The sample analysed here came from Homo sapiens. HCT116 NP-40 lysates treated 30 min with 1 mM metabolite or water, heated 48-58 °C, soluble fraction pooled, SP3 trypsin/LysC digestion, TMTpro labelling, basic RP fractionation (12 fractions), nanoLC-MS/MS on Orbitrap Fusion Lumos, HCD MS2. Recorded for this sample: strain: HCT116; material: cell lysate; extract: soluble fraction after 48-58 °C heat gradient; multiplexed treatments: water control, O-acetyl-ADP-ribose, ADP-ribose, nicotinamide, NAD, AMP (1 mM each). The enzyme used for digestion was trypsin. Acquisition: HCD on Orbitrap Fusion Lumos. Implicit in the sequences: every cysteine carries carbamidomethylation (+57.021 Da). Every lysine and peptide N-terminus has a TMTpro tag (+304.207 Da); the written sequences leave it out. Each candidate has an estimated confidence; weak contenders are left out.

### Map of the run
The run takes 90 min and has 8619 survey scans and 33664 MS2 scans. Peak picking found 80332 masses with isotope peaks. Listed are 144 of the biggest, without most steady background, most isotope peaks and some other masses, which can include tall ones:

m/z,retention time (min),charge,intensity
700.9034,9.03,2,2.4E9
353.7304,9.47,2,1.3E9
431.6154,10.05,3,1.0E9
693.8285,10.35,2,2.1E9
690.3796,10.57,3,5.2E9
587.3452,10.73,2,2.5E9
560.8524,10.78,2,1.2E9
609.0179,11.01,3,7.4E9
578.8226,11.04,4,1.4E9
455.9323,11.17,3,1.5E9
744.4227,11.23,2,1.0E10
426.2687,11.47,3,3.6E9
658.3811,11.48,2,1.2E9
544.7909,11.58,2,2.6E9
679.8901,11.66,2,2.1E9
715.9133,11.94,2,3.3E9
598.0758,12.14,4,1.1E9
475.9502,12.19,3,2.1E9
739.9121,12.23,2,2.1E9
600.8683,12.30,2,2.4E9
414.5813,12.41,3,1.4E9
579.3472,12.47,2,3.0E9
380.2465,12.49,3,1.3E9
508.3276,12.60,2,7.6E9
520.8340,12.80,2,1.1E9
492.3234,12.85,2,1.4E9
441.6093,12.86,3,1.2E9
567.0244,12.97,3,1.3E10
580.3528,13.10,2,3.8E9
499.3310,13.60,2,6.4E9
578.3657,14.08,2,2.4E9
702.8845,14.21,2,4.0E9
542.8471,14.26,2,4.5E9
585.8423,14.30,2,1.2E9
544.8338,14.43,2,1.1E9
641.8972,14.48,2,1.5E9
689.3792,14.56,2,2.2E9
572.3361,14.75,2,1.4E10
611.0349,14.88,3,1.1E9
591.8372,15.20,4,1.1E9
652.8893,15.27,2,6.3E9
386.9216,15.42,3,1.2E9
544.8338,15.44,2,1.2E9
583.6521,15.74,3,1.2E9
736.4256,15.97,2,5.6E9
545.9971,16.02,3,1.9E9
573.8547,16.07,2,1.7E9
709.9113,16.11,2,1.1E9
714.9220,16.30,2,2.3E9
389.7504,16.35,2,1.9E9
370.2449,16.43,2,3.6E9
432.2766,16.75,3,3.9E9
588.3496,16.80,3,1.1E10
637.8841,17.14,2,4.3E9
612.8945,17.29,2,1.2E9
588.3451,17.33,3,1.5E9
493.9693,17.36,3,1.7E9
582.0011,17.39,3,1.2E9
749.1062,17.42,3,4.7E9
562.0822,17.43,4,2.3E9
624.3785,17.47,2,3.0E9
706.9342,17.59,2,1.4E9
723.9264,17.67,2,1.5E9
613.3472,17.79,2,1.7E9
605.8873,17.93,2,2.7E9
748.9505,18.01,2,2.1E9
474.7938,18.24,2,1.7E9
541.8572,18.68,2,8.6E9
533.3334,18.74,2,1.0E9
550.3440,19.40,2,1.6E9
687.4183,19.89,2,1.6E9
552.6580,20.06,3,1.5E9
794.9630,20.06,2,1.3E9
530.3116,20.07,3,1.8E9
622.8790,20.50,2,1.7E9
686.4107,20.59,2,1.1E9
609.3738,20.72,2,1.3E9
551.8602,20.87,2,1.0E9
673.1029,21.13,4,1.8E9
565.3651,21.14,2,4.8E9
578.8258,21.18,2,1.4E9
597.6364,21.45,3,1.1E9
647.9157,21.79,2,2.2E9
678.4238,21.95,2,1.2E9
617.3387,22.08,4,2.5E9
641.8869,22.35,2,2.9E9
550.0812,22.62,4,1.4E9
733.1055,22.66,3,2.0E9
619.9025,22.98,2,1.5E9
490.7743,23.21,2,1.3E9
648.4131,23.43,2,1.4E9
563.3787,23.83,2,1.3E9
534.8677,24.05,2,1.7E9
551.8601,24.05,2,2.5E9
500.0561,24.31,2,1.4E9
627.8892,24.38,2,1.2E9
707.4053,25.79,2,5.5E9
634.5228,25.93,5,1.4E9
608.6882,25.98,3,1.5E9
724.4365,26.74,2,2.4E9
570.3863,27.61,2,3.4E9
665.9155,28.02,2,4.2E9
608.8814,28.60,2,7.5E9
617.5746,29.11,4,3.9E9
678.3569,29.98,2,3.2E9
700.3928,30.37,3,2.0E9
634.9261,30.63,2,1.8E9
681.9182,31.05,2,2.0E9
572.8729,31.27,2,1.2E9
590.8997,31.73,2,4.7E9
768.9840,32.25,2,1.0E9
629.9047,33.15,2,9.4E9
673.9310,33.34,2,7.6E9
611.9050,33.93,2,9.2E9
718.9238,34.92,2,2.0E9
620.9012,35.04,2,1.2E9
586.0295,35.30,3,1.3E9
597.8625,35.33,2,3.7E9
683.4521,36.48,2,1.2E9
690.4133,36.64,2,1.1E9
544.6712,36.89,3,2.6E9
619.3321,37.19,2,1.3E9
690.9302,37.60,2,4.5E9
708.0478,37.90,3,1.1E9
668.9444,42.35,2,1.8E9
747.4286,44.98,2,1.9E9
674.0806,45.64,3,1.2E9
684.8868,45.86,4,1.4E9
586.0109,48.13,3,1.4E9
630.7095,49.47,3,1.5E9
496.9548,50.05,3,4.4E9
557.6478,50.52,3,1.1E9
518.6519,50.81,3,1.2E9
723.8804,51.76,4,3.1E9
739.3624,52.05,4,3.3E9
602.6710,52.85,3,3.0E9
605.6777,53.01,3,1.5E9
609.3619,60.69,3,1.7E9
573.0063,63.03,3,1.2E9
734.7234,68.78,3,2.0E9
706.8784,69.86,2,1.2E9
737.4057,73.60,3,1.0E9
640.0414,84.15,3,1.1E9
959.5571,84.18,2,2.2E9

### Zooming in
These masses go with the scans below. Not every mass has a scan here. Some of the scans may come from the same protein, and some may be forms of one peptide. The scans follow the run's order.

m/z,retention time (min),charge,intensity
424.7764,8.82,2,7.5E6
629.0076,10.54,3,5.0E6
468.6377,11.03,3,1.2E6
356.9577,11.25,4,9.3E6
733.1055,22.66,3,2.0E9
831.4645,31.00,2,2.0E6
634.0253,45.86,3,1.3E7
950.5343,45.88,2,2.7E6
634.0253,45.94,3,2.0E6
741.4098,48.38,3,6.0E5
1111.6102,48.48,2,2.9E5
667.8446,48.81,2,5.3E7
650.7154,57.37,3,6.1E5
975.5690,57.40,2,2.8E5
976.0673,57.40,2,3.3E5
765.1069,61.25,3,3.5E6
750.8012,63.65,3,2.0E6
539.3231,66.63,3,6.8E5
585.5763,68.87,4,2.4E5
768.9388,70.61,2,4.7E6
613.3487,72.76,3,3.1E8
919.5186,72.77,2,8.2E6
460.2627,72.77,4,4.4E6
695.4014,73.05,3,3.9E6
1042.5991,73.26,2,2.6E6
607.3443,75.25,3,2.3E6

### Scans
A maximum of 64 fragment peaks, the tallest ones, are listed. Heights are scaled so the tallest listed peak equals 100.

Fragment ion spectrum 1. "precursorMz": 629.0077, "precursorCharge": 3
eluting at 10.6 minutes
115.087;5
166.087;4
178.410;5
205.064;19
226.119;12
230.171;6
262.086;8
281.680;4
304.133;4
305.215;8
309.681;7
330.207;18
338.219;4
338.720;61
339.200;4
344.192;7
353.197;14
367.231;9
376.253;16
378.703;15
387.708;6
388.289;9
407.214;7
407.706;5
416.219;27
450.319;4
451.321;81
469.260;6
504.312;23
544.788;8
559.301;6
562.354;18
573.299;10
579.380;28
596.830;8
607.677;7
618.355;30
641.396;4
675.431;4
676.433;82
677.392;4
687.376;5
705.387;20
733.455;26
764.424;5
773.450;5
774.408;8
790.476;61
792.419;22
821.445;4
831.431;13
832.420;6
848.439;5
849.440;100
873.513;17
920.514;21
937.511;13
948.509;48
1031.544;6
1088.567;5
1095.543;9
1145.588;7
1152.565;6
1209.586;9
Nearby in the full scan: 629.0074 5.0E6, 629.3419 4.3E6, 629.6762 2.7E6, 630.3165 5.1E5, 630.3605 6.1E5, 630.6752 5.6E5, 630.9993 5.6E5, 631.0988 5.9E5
Leading candidate: AQNSSGVM(+15.99)GGPQK 99%
Source protein: B-cell CLL/lymphoma 9-like protein (BCL9L, Q86UU0)
Fragment annotation:
int M(+15.99)G	205.064
int PQ	226.119
int M(+15.99)GG	262.086
y(2)-NH3++	281.680
int GVM(+15.99)	304.133
whole tag	305.215
y(3)-NH3++	330.207
y(3)++	338.720
y(4)++	367.231
b(1)	376.253
y(1)	451.321
y(6)++	469.260
b(2)	504.312
y(2)-NH3	562.354
y(2)	579.380
parent-CH4SO+++	607.677
b(3)	618.355
y(3)	676.433
a(4)	677.392
b(4)-H2O	687.376
b(4)	705.387
y(4)	733.455
a(5)	764.424
y(5)-NH3	773.450
b(5)-H2O	774.408
y(5)	790.476
b(5)	792.419
a(6)	821.445
b(6)-H2O	831.431
b(6)-NH3	832.420
b(6)	849.440
y(6)-CH4SO	873.513
a(7)	920.514
y(6)	937.511
b(7)	948.509
b(8)-CH4SO	1031.544
b(9)-CH4SO	1088.567
b(8)	1095.543
b(10)-CH4SO	1145.588
b(9)	1152.565
b(10)	1209.586

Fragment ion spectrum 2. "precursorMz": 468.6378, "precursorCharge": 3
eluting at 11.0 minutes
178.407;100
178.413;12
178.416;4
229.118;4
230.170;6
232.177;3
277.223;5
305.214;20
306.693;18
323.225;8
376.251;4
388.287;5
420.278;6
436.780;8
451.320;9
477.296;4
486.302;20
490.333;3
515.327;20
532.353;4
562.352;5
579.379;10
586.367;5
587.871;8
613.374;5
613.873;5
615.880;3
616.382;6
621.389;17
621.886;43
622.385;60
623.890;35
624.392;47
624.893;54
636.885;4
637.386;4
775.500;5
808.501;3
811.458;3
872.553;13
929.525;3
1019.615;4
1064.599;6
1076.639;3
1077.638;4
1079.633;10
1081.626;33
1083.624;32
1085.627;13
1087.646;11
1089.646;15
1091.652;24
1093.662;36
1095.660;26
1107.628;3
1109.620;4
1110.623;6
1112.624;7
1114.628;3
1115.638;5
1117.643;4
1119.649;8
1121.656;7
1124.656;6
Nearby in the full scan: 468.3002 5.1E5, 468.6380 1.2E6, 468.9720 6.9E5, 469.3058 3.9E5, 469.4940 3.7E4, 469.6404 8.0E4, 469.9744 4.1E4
Leading candidate: ARPPVQK 90%
Source protein: Serine/threonine-protein kinase WNK2 (WNK2, Q9Y3S1)
Fragment annotation:
whole tag	305.214
b(3)-NH3++	306.693
b(1)	376.251
y(5)++	436.780
y(1)	451.320
b(6)++	477.296
b(2)-NH3	515.327
b(2)	532.353
y(2)-NH3	562.352
y(2)	579.379
y(4)	775.500
b(5)-NH3	808.501
y(5)	872.553

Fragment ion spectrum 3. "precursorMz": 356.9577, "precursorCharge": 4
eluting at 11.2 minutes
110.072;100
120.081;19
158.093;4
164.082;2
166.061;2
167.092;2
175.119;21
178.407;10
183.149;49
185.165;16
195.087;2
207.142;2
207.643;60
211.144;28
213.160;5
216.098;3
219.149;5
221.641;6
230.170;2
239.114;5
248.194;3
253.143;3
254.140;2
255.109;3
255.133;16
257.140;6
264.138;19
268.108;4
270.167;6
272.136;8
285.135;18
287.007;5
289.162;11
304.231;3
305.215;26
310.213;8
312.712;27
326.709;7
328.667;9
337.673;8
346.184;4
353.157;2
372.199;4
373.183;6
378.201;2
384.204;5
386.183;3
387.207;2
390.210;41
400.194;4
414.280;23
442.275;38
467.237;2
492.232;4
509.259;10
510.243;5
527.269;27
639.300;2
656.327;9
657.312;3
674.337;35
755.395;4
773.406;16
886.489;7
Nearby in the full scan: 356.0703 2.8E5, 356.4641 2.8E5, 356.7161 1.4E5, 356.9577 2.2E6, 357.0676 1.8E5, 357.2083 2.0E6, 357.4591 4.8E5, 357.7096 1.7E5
Leading candidate: HPLVFHTNR 99%
Source protein: GTP-binding nuclear protein Ran (RAN, P62826)
Fragment annotation:
immonium H	110.072
immonium F	120.081
y(1)-NH3	158.093
y(1)	175.119
int PL-CO	183.149
int LV-CO	185.165
int PL	211.144
int LV	213.160
int TN	216.098
b(1)++	221.641
int HT	239.114
y(4)-H2O++	255.133
int FH-CO	257.140
y(4)++	264.138
b(2)++	270.167
y(2)-NH3	272.136
int FH	285.135
y(2)	289.162
whole tag	305.215
int PLV	310.213
b(3)++	326.709
y(5)-H2O++	328.667
y(5)++	337.673
int HTN	353.157
y(3)-H2O	372.199
y(3)-NH3	373.183
y(6)-H2O++	378.201
int VFH	384.204
int FHT	386.183
y(6)++	387.207
y(3)	390.210
a(1)	414.280
b(1)	442.275
y(4)-H2O	509.259
y(4)-NH3	510.243
y(4)	527.269
y(5)-H2O	656.327
y(5)-NH3	657.312
y(5)	674.337
y(6)-H2O	755.395
y(6)	773.406
y(7)	886.489

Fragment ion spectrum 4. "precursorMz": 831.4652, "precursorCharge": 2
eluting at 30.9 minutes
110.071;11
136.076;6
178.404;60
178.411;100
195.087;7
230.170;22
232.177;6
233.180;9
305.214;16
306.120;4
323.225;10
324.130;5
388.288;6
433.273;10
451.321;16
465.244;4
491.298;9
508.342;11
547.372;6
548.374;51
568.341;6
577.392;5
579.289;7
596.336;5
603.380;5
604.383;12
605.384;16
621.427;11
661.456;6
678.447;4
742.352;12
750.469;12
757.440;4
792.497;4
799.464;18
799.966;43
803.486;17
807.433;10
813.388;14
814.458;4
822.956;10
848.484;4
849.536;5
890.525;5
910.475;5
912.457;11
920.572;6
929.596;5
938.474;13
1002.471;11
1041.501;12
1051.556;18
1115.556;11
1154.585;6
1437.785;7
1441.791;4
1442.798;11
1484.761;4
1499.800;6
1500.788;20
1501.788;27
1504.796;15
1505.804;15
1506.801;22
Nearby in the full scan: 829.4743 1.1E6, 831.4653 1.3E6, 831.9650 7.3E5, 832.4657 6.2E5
Leading candidate: CNYAVELGK 99%
Source protein: Plastin-3 (PLS3, P13797) (or a close relative)
Fragment annotation:
immonium Y	136.076
whole tag	305.214
y(1)	451.321
b(1)	465.244
y(2)	508.342
b(2)	579.289
y(3)	621.427
b(3)	742.352
y(4)	750.469
b(4)	813.388
parent-NH3++	822.956
y(5)	849.536
b(5)	912.457
y(6)	920.572
b(6)	1041.501
b(7)	1154.585

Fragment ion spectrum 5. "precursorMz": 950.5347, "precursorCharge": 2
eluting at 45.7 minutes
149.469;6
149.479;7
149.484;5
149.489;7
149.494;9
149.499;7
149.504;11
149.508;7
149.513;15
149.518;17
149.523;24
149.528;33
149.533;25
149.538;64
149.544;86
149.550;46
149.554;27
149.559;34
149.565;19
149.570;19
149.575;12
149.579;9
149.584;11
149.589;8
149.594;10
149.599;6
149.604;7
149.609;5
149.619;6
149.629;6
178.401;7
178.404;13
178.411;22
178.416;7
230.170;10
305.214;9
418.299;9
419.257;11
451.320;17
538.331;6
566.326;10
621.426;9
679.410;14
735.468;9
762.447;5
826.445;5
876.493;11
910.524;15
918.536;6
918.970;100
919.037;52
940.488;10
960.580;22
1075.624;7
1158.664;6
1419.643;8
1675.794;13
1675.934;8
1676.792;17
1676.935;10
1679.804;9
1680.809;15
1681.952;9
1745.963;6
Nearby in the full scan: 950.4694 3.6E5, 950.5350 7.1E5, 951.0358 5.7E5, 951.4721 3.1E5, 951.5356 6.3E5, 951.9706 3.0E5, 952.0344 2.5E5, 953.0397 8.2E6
Leading candidate: NFLM(+15.99)NPQNGLK 90%
Source protein: Ubiquitin-like domain-containing CTD phosphatase 1 (UBLCP1, Q8WVY7)
Fragment annotation:
whole tag	305.214
b(1)	419.257
y(1)	451.320
a(2)	538.331
b(2)	566.326
y(3)	621.426
b(3)	679.410
y(4)	735.468
b(4)-CH4SO	762.447
b(4)	826.445
b(5)-CH4SO	876.493
parent-CH4SO++	918.536
b(5)	940.488
y(6)	960.580

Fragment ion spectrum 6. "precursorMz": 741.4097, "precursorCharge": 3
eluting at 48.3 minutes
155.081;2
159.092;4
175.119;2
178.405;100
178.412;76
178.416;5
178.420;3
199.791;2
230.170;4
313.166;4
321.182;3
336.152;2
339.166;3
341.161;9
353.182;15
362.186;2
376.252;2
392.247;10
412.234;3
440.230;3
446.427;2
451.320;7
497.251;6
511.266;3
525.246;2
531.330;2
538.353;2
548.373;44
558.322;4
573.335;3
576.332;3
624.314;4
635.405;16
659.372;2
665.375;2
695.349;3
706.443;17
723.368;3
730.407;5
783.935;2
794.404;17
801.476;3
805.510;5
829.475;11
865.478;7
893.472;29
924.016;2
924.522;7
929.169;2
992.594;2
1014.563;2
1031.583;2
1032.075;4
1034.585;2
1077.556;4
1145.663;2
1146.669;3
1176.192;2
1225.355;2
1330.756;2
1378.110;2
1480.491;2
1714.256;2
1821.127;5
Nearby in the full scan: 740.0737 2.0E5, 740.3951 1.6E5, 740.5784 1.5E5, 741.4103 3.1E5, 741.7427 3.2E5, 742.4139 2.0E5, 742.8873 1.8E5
Leading candidate: SPSM(+15.99)AVPSPGWVASPK 99%
Source protein: B-cell CLL/lymphoma 9-like protein (BCL9L, Q86UU0)
Fragment annotation:
immonium W	159.092
int PSPG	339.166
int PGW	341.161
b(1)	392.247
int PGWV	440.230
y(1)	451.320
int PGWVA	511.266
int PSPGW	525.246
y(2)	548.373
b(3)-H2O	558.322
y(8)++	573.335
b(3)	576.332
int PSPGWV	624.314
y(3)	635.405
b(4)-CH4SO	659.372
y(10)++	665.375
y(4)	706.443
b(4)	723.368
b(5)-CH4SO	730.407
b(5)	794.404
y(5)	805.510
b(6)-CH4SO	829.475
a(6)	865.478
b(6)	893.472
y(7)-NH3	1031.583
b(8)	1077.556
y(8)	1145.663
y(8) iso1	1146.669

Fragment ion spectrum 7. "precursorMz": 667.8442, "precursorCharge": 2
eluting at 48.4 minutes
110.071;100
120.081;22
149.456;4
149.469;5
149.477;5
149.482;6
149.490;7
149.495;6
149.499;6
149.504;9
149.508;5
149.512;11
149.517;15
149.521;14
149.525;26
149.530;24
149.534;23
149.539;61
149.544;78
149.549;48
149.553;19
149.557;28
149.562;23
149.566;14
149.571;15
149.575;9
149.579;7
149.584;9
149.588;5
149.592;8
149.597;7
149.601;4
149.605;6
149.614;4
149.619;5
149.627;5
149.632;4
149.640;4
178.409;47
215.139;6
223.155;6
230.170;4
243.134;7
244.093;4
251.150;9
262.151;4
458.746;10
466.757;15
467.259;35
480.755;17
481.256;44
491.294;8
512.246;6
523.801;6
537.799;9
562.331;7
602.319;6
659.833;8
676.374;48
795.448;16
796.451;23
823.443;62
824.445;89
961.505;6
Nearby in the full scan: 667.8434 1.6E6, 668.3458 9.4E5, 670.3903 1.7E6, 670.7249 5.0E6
Leading candidate: WANFHLEN 95%
Source protein: Plastin-3 (PLS3, P13797)
Fragment annotation:
immonium H	110.071
immonium F	120.081
y(2)-H2O	244.093
b(5)++	480.755
b(1)	491.294
y(4)	512.246
b(2)	562.331
b(3)	676.374
a(4)	795.448
b(4)	823.443

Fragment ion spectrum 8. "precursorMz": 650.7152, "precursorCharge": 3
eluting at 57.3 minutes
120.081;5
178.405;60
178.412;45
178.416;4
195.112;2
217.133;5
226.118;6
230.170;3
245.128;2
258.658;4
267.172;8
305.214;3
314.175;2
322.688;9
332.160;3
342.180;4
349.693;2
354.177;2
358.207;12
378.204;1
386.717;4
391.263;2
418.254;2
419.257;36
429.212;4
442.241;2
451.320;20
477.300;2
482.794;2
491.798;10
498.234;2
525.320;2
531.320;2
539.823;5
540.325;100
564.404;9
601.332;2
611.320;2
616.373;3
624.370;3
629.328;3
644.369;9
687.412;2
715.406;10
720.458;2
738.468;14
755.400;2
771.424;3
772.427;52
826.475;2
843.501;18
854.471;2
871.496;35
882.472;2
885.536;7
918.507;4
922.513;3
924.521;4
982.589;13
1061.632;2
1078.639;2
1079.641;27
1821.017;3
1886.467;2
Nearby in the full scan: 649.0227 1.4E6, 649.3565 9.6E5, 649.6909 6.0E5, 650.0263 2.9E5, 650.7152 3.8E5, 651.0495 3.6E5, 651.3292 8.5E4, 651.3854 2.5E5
Leading candidate: NPQAGVPPFSSLK 99%
Source protein: B-cell CLL/lymphoma 9-like protein (BCL9L, Q86UU0)
Fragment annotation:
immonium F	120.081
int PP	195.112
int PF-CO	217.133
int PQ	226.118
int PF	245.128
whole tag	305.214
int PFS	332.160
int PPF	342.180
int PQAG	354.177
a(1)	391.263
b(1)	419.257
int PPFS	429.212
y(1)	451.320
y(6)-H2O++	482.794
y(6)++	491.798
y(7)-H2O++	531.320
y(7)++	540.325
y(2)	564.404
a(3)	616.373
int PPFSSL	629.328
b(3)	644.369
a(4)	687.412
b(4)	715.406
y(4)-H2O	720.458
y(4)	738.468
b(5)-NH3	755.400
b(5)	772.427
a(6)	843.501
b(6)-NH3	854.471
b(6)	871.496
y(5)	885.536
y(6)	982.589
y(7)-H2O	1061.632
y(7)	1079.641

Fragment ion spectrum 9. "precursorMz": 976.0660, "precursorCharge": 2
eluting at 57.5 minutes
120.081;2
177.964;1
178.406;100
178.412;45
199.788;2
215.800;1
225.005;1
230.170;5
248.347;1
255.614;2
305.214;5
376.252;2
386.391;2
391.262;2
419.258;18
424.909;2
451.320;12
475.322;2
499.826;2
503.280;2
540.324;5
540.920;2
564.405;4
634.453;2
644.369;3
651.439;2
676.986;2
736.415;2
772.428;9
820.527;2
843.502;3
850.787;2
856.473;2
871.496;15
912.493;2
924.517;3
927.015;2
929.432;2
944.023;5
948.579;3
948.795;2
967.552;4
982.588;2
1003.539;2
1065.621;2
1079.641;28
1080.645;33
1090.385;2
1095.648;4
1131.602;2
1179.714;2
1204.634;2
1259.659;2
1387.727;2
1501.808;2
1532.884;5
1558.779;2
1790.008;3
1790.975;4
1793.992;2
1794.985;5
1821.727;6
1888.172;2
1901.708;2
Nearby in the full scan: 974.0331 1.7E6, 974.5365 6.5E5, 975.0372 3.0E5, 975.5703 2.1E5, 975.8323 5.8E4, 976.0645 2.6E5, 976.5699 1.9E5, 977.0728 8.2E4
Leading candidate: NPQAGVPPFSSLK selected as M+1 90%
Source protein: B-cell CLL/lymphoma 9-like protein (BCL9L, Q86UU0)
Fragment annotation:
immonium F	120.081
whole tag	305.214
a(1)	391.262
b(1)	419.258
y(1)	451.320
y(7)++	540.324
y(2)	564.405
b(3)	644.369
y(3)	651.439
b(5)	772.428
a(6)	843.502
b(6)	871.496
y(6)	982.588
y(7)	1079.641
y(7) iso1	1080.645

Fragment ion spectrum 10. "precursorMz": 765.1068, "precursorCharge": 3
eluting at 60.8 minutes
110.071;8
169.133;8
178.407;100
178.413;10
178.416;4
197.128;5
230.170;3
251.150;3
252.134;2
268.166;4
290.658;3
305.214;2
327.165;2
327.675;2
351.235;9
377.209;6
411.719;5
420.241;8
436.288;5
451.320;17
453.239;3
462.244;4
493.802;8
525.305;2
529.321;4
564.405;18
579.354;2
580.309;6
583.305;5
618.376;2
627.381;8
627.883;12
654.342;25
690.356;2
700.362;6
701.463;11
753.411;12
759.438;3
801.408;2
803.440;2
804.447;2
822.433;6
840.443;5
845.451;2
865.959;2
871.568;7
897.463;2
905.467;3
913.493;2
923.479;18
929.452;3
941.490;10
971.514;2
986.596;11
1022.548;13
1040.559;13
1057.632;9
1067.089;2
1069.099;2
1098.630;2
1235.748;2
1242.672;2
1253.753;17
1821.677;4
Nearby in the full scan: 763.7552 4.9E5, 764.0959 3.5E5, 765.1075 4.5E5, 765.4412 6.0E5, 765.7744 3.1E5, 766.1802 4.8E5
Leading candidate: DYAVSTVPVADGLHLK 99%
Source protein: N(G),N(G)-dimethylarginine dimethylaminohydrolase 1 (DDAH1, O94760)
Fragment annotation:
immonium H	110.071
int VP-CO	169.133
int VP	197.128
int LH	251.150
int PVA	268.166
whole tag	305.214
y(3)++	351.235
b(1)	420.241
y(5)++	436.288
y(1)	451.320
y(6)++	493.802
y(7)++	529.321
y(2)	564.405
b(2)	583.305
y(9)-H2O++	618.376
y(9)++	627.381
y(9)++ iso1	627.883
b(3)	654.342
y(3)	701.463
b(4)	753.411
parent-NH3+++	759.438
b(5)-H2O	822.433
b(5)	840.443
y(5)	871.568
a(6)	913.493
b(6)-H2O	923.479
b(6)	941.490
y(6)	986.596
b(7)-H2O	1022.548
b(7)	1040.559
y(7)	1057.632
y(9)-H2O	1235.748
y(9)	1253.753

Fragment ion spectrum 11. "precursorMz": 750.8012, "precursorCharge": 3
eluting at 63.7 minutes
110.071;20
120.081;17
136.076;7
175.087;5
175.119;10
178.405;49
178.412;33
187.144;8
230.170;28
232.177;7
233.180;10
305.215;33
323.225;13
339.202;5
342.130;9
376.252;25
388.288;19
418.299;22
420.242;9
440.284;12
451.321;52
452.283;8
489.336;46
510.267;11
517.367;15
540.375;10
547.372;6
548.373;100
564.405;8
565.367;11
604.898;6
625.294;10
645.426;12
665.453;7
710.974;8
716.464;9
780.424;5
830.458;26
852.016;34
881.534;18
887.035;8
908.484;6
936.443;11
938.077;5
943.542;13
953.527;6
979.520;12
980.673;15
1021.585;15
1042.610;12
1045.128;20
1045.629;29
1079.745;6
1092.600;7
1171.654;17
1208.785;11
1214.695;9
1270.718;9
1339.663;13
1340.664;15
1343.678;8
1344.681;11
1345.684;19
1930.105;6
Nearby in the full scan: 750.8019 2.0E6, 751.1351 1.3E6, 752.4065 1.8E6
Leading candidate: ALPEDLVEVKPK 99%
Source protein: Plastin-3 (PLS3, P13797)
Fragment annotation:
whole tag	305.215
int PED	342.130
b(1)	376.252
y(1)	451.321
b(2)	489.336
y(4)++	540.375
y(2)	548.373
y(5)++	604.898
y(6)-H2O++	645.426
y(7)++	710.974
b(5)	830.458
b(10)++	852.016
y(10)++	881.534
y(11)++	938.077
b(6)	943.542
y(3)	980.673
b(7)	1042.610
y(4)	1079.745
b(8)	1171.654
y(5)	1208.785
b(9)	1270.718

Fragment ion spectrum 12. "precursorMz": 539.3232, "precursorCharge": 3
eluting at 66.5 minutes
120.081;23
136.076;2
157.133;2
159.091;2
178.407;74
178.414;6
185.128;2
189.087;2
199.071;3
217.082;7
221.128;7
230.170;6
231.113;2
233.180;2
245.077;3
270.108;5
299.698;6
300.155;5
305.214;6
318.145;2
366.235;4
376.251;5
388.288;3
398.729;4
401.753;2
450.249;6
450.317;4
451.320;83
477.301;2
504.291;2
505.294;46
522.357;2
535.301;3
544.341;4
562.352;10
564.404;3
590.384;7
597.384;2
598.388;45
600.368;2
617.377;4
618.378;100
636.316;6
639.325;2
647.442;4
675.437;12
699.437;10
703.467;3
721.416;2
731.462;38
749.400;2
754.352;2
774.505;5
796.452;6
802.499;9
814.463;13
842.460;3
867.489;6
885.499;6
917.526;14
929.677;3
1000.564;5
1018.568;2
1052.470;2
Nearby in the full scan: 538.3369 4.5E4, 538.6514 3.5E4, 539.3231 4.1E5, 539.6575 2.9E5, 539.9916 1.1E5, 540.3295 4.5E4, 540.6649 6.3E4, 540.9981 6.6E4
Leading candidate: AEILADTFK 99%
Source protein: N(G),N(G)-dimethylarginine dimethylaminohydrolase 1 (DDAH1, O94760)
Fragment annotation:
immonium F	120.081
int LA-CO	157.133
int LA	185.128
int DT-CO	189.087
int DT-H2O	199.071
int DT	217.082
y(2)++	299.698
int LAD	300.155
whole tag	305.214
b(1)	376.251
y(4)-H2O++	398.729
y(1)	451.320
a(2)	477.301
b(2)	505.294
a(3)	590.384
y(2)	598.388
b(3)-H2O	600.368
b(3)	618.378
y(3)	699.437
a(4)	703.467
b(4)	731.462
a(5)	774.505
y(4)-H2O	796.452
b(5)	802.499
y(4)	814.463
y(5)-H2O	867.489
y(5)	885.499
b(6)	917.526
b(7)-H2O	1000.564
b(7)	1018.568

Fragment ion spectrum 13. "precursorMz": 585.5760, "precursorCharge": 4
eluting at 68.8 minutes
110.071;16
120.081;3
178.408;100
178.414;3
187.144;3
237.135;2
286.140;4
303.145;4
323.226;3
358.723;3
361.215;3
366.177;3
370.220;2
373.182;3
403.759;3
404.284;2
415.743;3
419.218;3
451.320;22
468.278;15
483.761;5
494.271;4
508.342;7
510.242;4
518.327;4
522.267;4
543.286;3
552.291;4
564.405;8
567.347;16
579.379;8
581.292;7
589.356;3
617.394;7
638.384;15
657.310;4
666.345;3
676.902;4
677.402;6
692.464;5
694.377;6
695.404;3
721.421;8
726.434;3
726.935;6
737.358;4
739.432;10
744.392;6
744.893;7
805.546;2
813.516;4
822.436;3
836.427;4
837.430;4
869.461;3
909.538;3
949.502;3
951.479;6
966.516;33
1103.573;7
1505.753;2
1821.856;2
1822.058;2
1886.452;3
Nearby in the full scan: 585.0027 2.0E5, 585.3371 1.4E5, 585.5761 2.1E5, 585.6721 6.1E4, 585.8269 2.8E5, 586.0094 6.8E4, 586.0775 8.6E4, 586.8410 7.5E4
Leading candidate: YVATLGVEVHPLVFHTN(-17.03)R 70%
Source protein: GTP-binding nuclear protein Ran (RAN, P62826), if the peptide is right
Fragment annotation:
immonium H	110.071
immonium F	120.081
int GVE	286.140
int EVH	366.177
y(3)	373.182
b(1)	468.278
y(8)++	483.761
y(4)	510.242
y(9)-H2O++	543.286
y(9)++	552.291
b(2)	567.347
b(3)	638.384
y(5)	657.310
y(11)++	666.345
b(4)-H2O	721.421
b(4)	739.432
y(13)++	744.392
y(13)++ iso1	744.893
y(7)	869.461
b(6)	909.538
y(8)	966.516
y(9)	1103.573

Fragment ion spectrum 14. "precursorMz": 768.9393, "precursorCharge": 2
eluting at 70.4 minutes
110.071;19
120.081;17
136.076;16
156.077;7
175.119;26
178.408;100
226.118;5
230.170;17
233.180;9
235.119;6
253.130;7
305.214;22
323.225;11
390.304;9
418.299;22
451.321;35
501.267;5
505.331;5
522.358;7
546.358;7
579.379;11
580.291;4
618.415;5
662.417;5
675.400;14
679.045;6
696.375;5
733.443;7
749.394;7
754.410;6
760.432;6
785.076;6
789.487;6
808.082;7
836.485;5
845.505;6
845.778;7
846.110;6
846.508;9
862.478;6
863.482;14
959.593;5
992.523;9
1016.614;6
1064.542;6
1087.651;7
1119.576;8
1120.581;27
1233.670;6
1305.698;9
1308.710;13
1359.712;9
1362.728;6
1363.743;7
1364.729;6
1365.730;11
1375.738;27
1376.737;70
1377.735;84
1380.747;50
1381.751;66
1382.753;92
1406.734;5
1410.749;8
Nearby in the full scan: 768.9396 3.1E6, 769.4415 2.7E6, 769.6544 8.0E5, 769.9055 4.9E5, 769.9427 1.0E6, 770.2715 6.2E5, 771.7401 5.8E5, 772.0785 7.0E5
Leading candidate: LQEIGLGAFER 90%
Source protein: Echinoderm microtubule-associated protein-like 3 (EML3, Q32P44)
Fragment annotation:
immonium F	120.081
y(1)	175.119
whole tag	305.214
a(1)	390.304
b(1)	418.299
b(2)	546.358
b(3)	675.400
y(7)	749.394
parent-NH3++	760.432
b(5)	845.505
y(8)	862.478
y(10)	1119.576

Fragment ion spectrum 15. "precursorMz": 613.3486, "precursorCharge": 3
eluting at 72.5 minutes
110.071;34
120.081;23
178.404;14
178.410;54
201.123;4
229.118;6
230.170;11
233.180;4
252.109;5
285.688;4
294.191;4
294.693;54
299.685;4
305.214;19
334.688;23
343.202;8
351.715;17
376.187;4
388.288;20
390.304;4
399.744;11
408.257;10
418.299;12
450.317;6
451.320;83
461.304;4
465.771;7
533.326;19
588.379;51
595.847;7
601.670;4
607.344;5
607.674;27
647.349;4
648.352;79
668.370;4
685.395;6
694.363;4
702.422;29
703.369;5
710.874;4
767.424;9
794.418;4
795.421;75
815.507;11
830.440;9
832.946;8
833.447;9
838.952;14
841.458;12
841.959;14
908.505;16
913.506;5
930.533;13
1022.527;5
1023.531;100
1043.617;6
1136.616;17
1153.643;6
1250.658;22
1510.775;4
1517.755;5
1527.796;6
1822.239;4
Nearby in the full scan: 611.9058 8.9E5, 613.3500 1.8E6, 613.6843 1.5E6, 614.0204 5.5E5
Leading candidate: LDDFLDLNHK 99%
Source protein: Ubiquitin-like domain-containing CTD phosphatase 1 (UBLCP1, Q8WVY7)
Fragment annotation:
immonium H	110.071
immonium F	120.081
int LD-CO	201.123
int LD	229.118
int NH	252.109
y(2)++	294.693
whole tag	305.214
y(3)-NH3++	343.202
y(3)++	351.715
int DFL	376.187
a(1)	390.304
y(4)-NH3++	399.744
y(4)++	408.257
b(1)	418.299
y(1)	451.320
y(5)++	465.771
b(2)	533.326
y(2)	588.379
y(7)++	595.847
parent-H2O+++	607.344
parent-NH3+++	607.674
b(3)	648.352
y(3)-NH3	685.395
b(9)++	694.363
y(3)	702.422
y(9)++	710.874
a(4)	767.424
b(4)	795.421
y(4)	815.507
b(5)	908.505
y(5)-NH3	913.506
y(5)	930.533
b(6)	1023.531
y(6)	1043.617
b(7)	1136.616
b(8)	1250.658

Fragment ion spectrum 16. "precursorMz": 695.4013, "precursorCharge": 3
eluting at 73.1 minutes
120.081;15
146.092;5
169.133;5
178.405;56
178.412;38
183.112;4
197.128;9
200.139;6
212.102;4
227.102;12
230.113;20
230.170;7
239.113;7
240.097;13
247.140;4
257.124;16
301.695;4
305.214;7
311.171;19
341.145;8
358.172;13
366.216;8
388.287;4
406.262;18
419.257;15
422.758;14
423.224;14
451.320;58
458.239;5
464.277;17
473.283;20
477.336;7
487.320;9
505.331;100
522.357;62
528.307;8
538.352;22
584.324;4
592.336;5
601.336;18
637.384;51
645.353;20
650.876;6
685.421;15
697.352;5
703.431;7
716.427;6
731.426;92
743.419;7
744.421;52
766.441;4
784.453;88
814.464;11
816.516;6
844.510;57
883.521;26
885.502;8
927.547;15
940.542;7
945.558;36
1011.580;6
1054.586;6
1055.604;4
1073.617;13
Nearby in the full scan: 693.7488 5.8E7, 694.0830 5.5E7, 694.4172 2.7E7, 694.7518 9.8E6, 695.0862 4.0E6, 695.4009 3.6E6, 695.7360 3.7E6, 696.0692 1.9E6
Leading candidate: TVPELTQQVFDAK 99%
Source protein: Tubulin beta chain (TUBB, P07437)
Fragment annotation:
immonium F	120.081
int VP-CO	169.133
int VP	197.128
int TQ-H2O	212.102
int PE	227.102
int TQ	230.113
int QQ	257.124
whole tag	305.214
int TQQ	358.172
b(1)	406.262
y(1)	451.320
a(2)	477.336
b(2)-H2O	487.320
b(2)	505.331
y(2)	522.357
y(3)	637.384
int PELTQQ	697.352
a(4)	703.431
b(4)	731.426
y(4)-H2O	766.441
y(4)	784.453
a(5)	816.516
b(5)	844.510
y(5)	883.521
b(6)-H2O	927.547
b(6)	945.558
y(6)	1011.580
b(7)-H2O	1055.604
b(7)	1073.617

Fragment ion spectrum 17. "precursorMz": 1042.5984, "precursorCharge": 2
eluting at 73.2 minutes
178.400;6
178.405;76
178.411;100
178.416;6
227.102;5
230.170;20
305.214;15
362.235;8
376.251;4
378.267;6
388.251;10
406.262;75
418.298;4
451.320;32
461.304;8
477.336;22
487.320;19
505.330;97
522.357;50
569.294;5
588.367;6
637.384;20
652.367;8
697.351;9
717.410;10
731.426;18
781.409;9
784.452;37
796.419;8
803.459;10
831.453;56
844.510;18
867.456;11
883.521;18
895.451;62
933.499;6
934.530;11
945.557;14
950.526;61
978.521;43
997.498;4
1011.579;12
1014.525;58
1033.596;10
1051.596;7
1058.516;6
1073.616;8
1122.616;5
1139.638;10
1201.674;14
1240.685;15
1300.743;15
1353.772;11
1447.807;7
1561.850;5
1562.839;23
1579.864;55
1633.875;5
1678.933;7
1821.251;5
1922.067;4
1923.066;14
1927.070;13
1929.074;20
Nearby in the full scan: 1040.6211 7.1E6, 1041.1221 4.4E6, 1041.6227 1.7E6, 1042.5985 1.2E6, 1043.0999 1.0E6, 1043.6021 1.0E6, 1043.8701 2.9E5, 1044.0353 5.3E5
Same neutral mass as scan 16, in a different charge state and at about the same time. Recurring here: scan 16's b(6), b(7), y(1), y(2), y(3), y(4), y(5) and y(6).
Leading candidate: TVPELTQQVFDAK 99%
Source protein: Tubulin beta chain (TUBB, P07437)
Fragment annotation:
int PE	227.102
whole tag	305.214
a(1)	378.267
b(1)	406.262
y(1)	451.320
a(2)	477.336
b(2)-H2O	487.320
b(2)	505.330
y(2)	522.357
int PELTQ	569.294
y(3)	637.384
int PELTQQ	697.351
b(4)	731.426
y(4)	784.452
y(12)-NH3++	831.453
b(5)	844.510
y(5)	883.521
b(6)	945.557
y(6)	1011.579
parent-H2O++	1033.596
b(7)	1073.616
y(7)-NH3	1122.616
y(7)	1139.638
b(8)	1201.674
y(8)	1240.685
b(9)	1300.743
y(9)	1353.772
b(10)	1447.807
y(11)-H2O	1561.850
b(11)	1562.839
y(11)	1579.864
b(12)	1633.875
y(12)	1678.933

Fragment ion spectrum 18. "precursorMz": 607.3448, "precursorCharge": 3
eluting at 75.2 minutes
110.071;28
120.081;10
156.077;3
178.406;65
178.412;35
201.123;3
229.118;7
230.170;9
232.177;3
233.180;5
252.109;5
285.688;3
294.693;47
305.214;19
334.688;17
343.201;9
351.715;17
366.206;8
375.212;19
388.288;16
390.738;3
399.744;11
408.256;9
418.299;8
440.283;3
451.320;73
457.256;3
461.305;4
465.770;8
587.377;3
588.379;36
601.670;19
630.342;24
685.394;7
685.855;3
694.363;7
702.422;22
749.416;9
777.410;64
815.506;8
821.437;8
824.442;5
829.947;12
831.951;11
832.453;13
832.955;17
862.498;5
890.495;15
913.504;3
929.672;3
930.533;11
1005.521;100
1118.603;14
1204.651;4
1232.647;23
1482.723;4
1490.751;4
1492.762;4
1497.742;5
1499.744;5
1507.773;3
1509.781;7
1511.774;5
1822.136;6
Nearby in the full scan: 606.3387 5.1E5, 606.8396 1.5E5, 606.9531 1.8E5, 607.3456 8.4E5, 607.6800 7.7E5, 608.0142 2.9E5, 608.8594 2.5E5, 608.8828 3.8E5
Leading candidate: LD(-18.01)DFLDLNHK 45%; alternatively LDD(-18.01)FLDLNHK 45%
Source protein: Ubiquitin-like domain-containing CTD phosphatase 1 (UBLCP1, Q8WVY7)
Fragment annotation for the first candidate:
immonium H	110.071
immonium F	120.081
int LD-CO	201.123
int LD	229.118
int NH	252.109
y(2)++	294.693
whole tag	305.214
y(3)-NH3++	343.201
y(3)++	351.715
y(4)-NH3++	399.744
y(4)++	408.256
b(1)	418.299
y(1)	451.320
y(5)-NH3++	457.256
y(5)++	465.770
y(2)	588.379
parent-NH3+++	601.670
b(3)	630.342
y(3)-NH3	685.394
y(3)	702.422
a(4)	749.416
b(4)	777.410
y(4)	815.506
a(5)	862.498
b(5)	890.495
y(5)-NH3	913.504
y(5)	930.533
b(6)	1005.521
b(7)	1118.603
a(8)	1204.651
b(8)	1232.647

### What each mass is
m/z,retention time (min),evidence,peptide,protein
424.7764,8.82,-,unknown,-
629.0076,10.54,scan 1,AQNSSGVM(+15.99)GGPQK,BCL9L
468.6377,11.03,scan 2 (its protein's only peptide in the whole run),ARPPVQK,WNK2 (rests on one peptide)
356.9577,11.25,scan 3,HPLVFHTNR,RAN
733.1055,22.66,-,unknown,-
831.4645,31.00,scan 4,CNYAVELGK,PLS3 (or a close relative)
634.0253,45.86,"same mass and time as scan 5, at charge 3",NFLM(+15.99)NPQNGLK,UBLCP1
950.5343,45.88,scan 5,NFLM(+15.99)NPQNGLK,UBLCP1
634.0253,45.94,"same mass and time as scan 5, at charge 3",NFLM(+15.99)NPQNGLK,UBLCP1
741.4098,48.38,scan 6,SPSM(+15.99)AVPSPGWVASPK,BCL9L
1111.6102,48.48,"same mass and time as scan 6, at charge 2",SPSM(+15.99)AVPSPGWVASPK,BCL9L
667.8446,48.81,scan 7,WANFHLEN,PLS3
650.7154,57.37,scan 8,NPQAGVPPFSSLK,BCL9L
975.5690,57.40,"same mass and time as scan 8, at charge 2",NPQAGVPPFSSLK,BCL9L
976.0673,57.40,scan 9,NPQAGVPPFSSLK selected as M+1,BCL9L
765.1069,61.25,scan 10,DYAVSTVPVADGLHLK,DDAH1
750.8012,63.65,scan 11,ALPEDLVEVKPK,PLS3
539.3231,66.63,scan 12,AEILADTFK,DDAH1
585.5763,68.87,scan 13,YVATLGVEVHPLVFHTN(-17.03)R (uncertain),"RAN, if the peptide is right"
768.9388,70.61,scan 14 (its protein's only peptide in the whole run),LQEIGLGAFER,EML3 (rests on one peptide)
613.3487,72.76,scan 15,LDDFLDLNHK,UBLCP1
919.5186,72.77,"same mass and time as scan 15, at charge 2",LDDFLDLNHK,UBLCP1
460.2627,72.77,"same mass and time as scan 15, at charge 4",LDDFLDLNHK,UBLCP1
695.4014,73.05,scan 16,TVPELTQQVFDAK,TUBB
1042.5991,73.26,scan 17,TVPELTQQVFDAK,TUBB
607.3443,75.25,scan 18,LD(-18.01)DFLDLNHK (site uncertain),UBLCP1

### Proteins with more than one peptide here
- Scans 1, 6, 8 and 9: 3 peptides of B-cell CLL/lymphoma 9-like protein (BCL9L, Q86UU0). These scans cover residues 96-108, 822-834 and 997-1012 of its 1499 residues.
- Scans 4, 7 and 11: 3 peptides of Plastin-3 (PLS3, P13797). These scans cover residues 276-283, 463-471 and 602-613 of its 630 residues. 1 of the peptides could also come from a close relative.
- Scans 5, 15 and 18: 2 peptides of Ubiquitin-like domain-containing CTD phosphatase 1 (UBLCP1, Q8WVY7). These scans cover residues 257-267 and 297-306 of its 318 residues.
- Scans 10 and 12: 2 peptides of N(G),N(G)-dimethylarginine dimethylaminohydrolase 1 (DDAH1, O94760). These scans cover residues 151-175 of its 285 residues.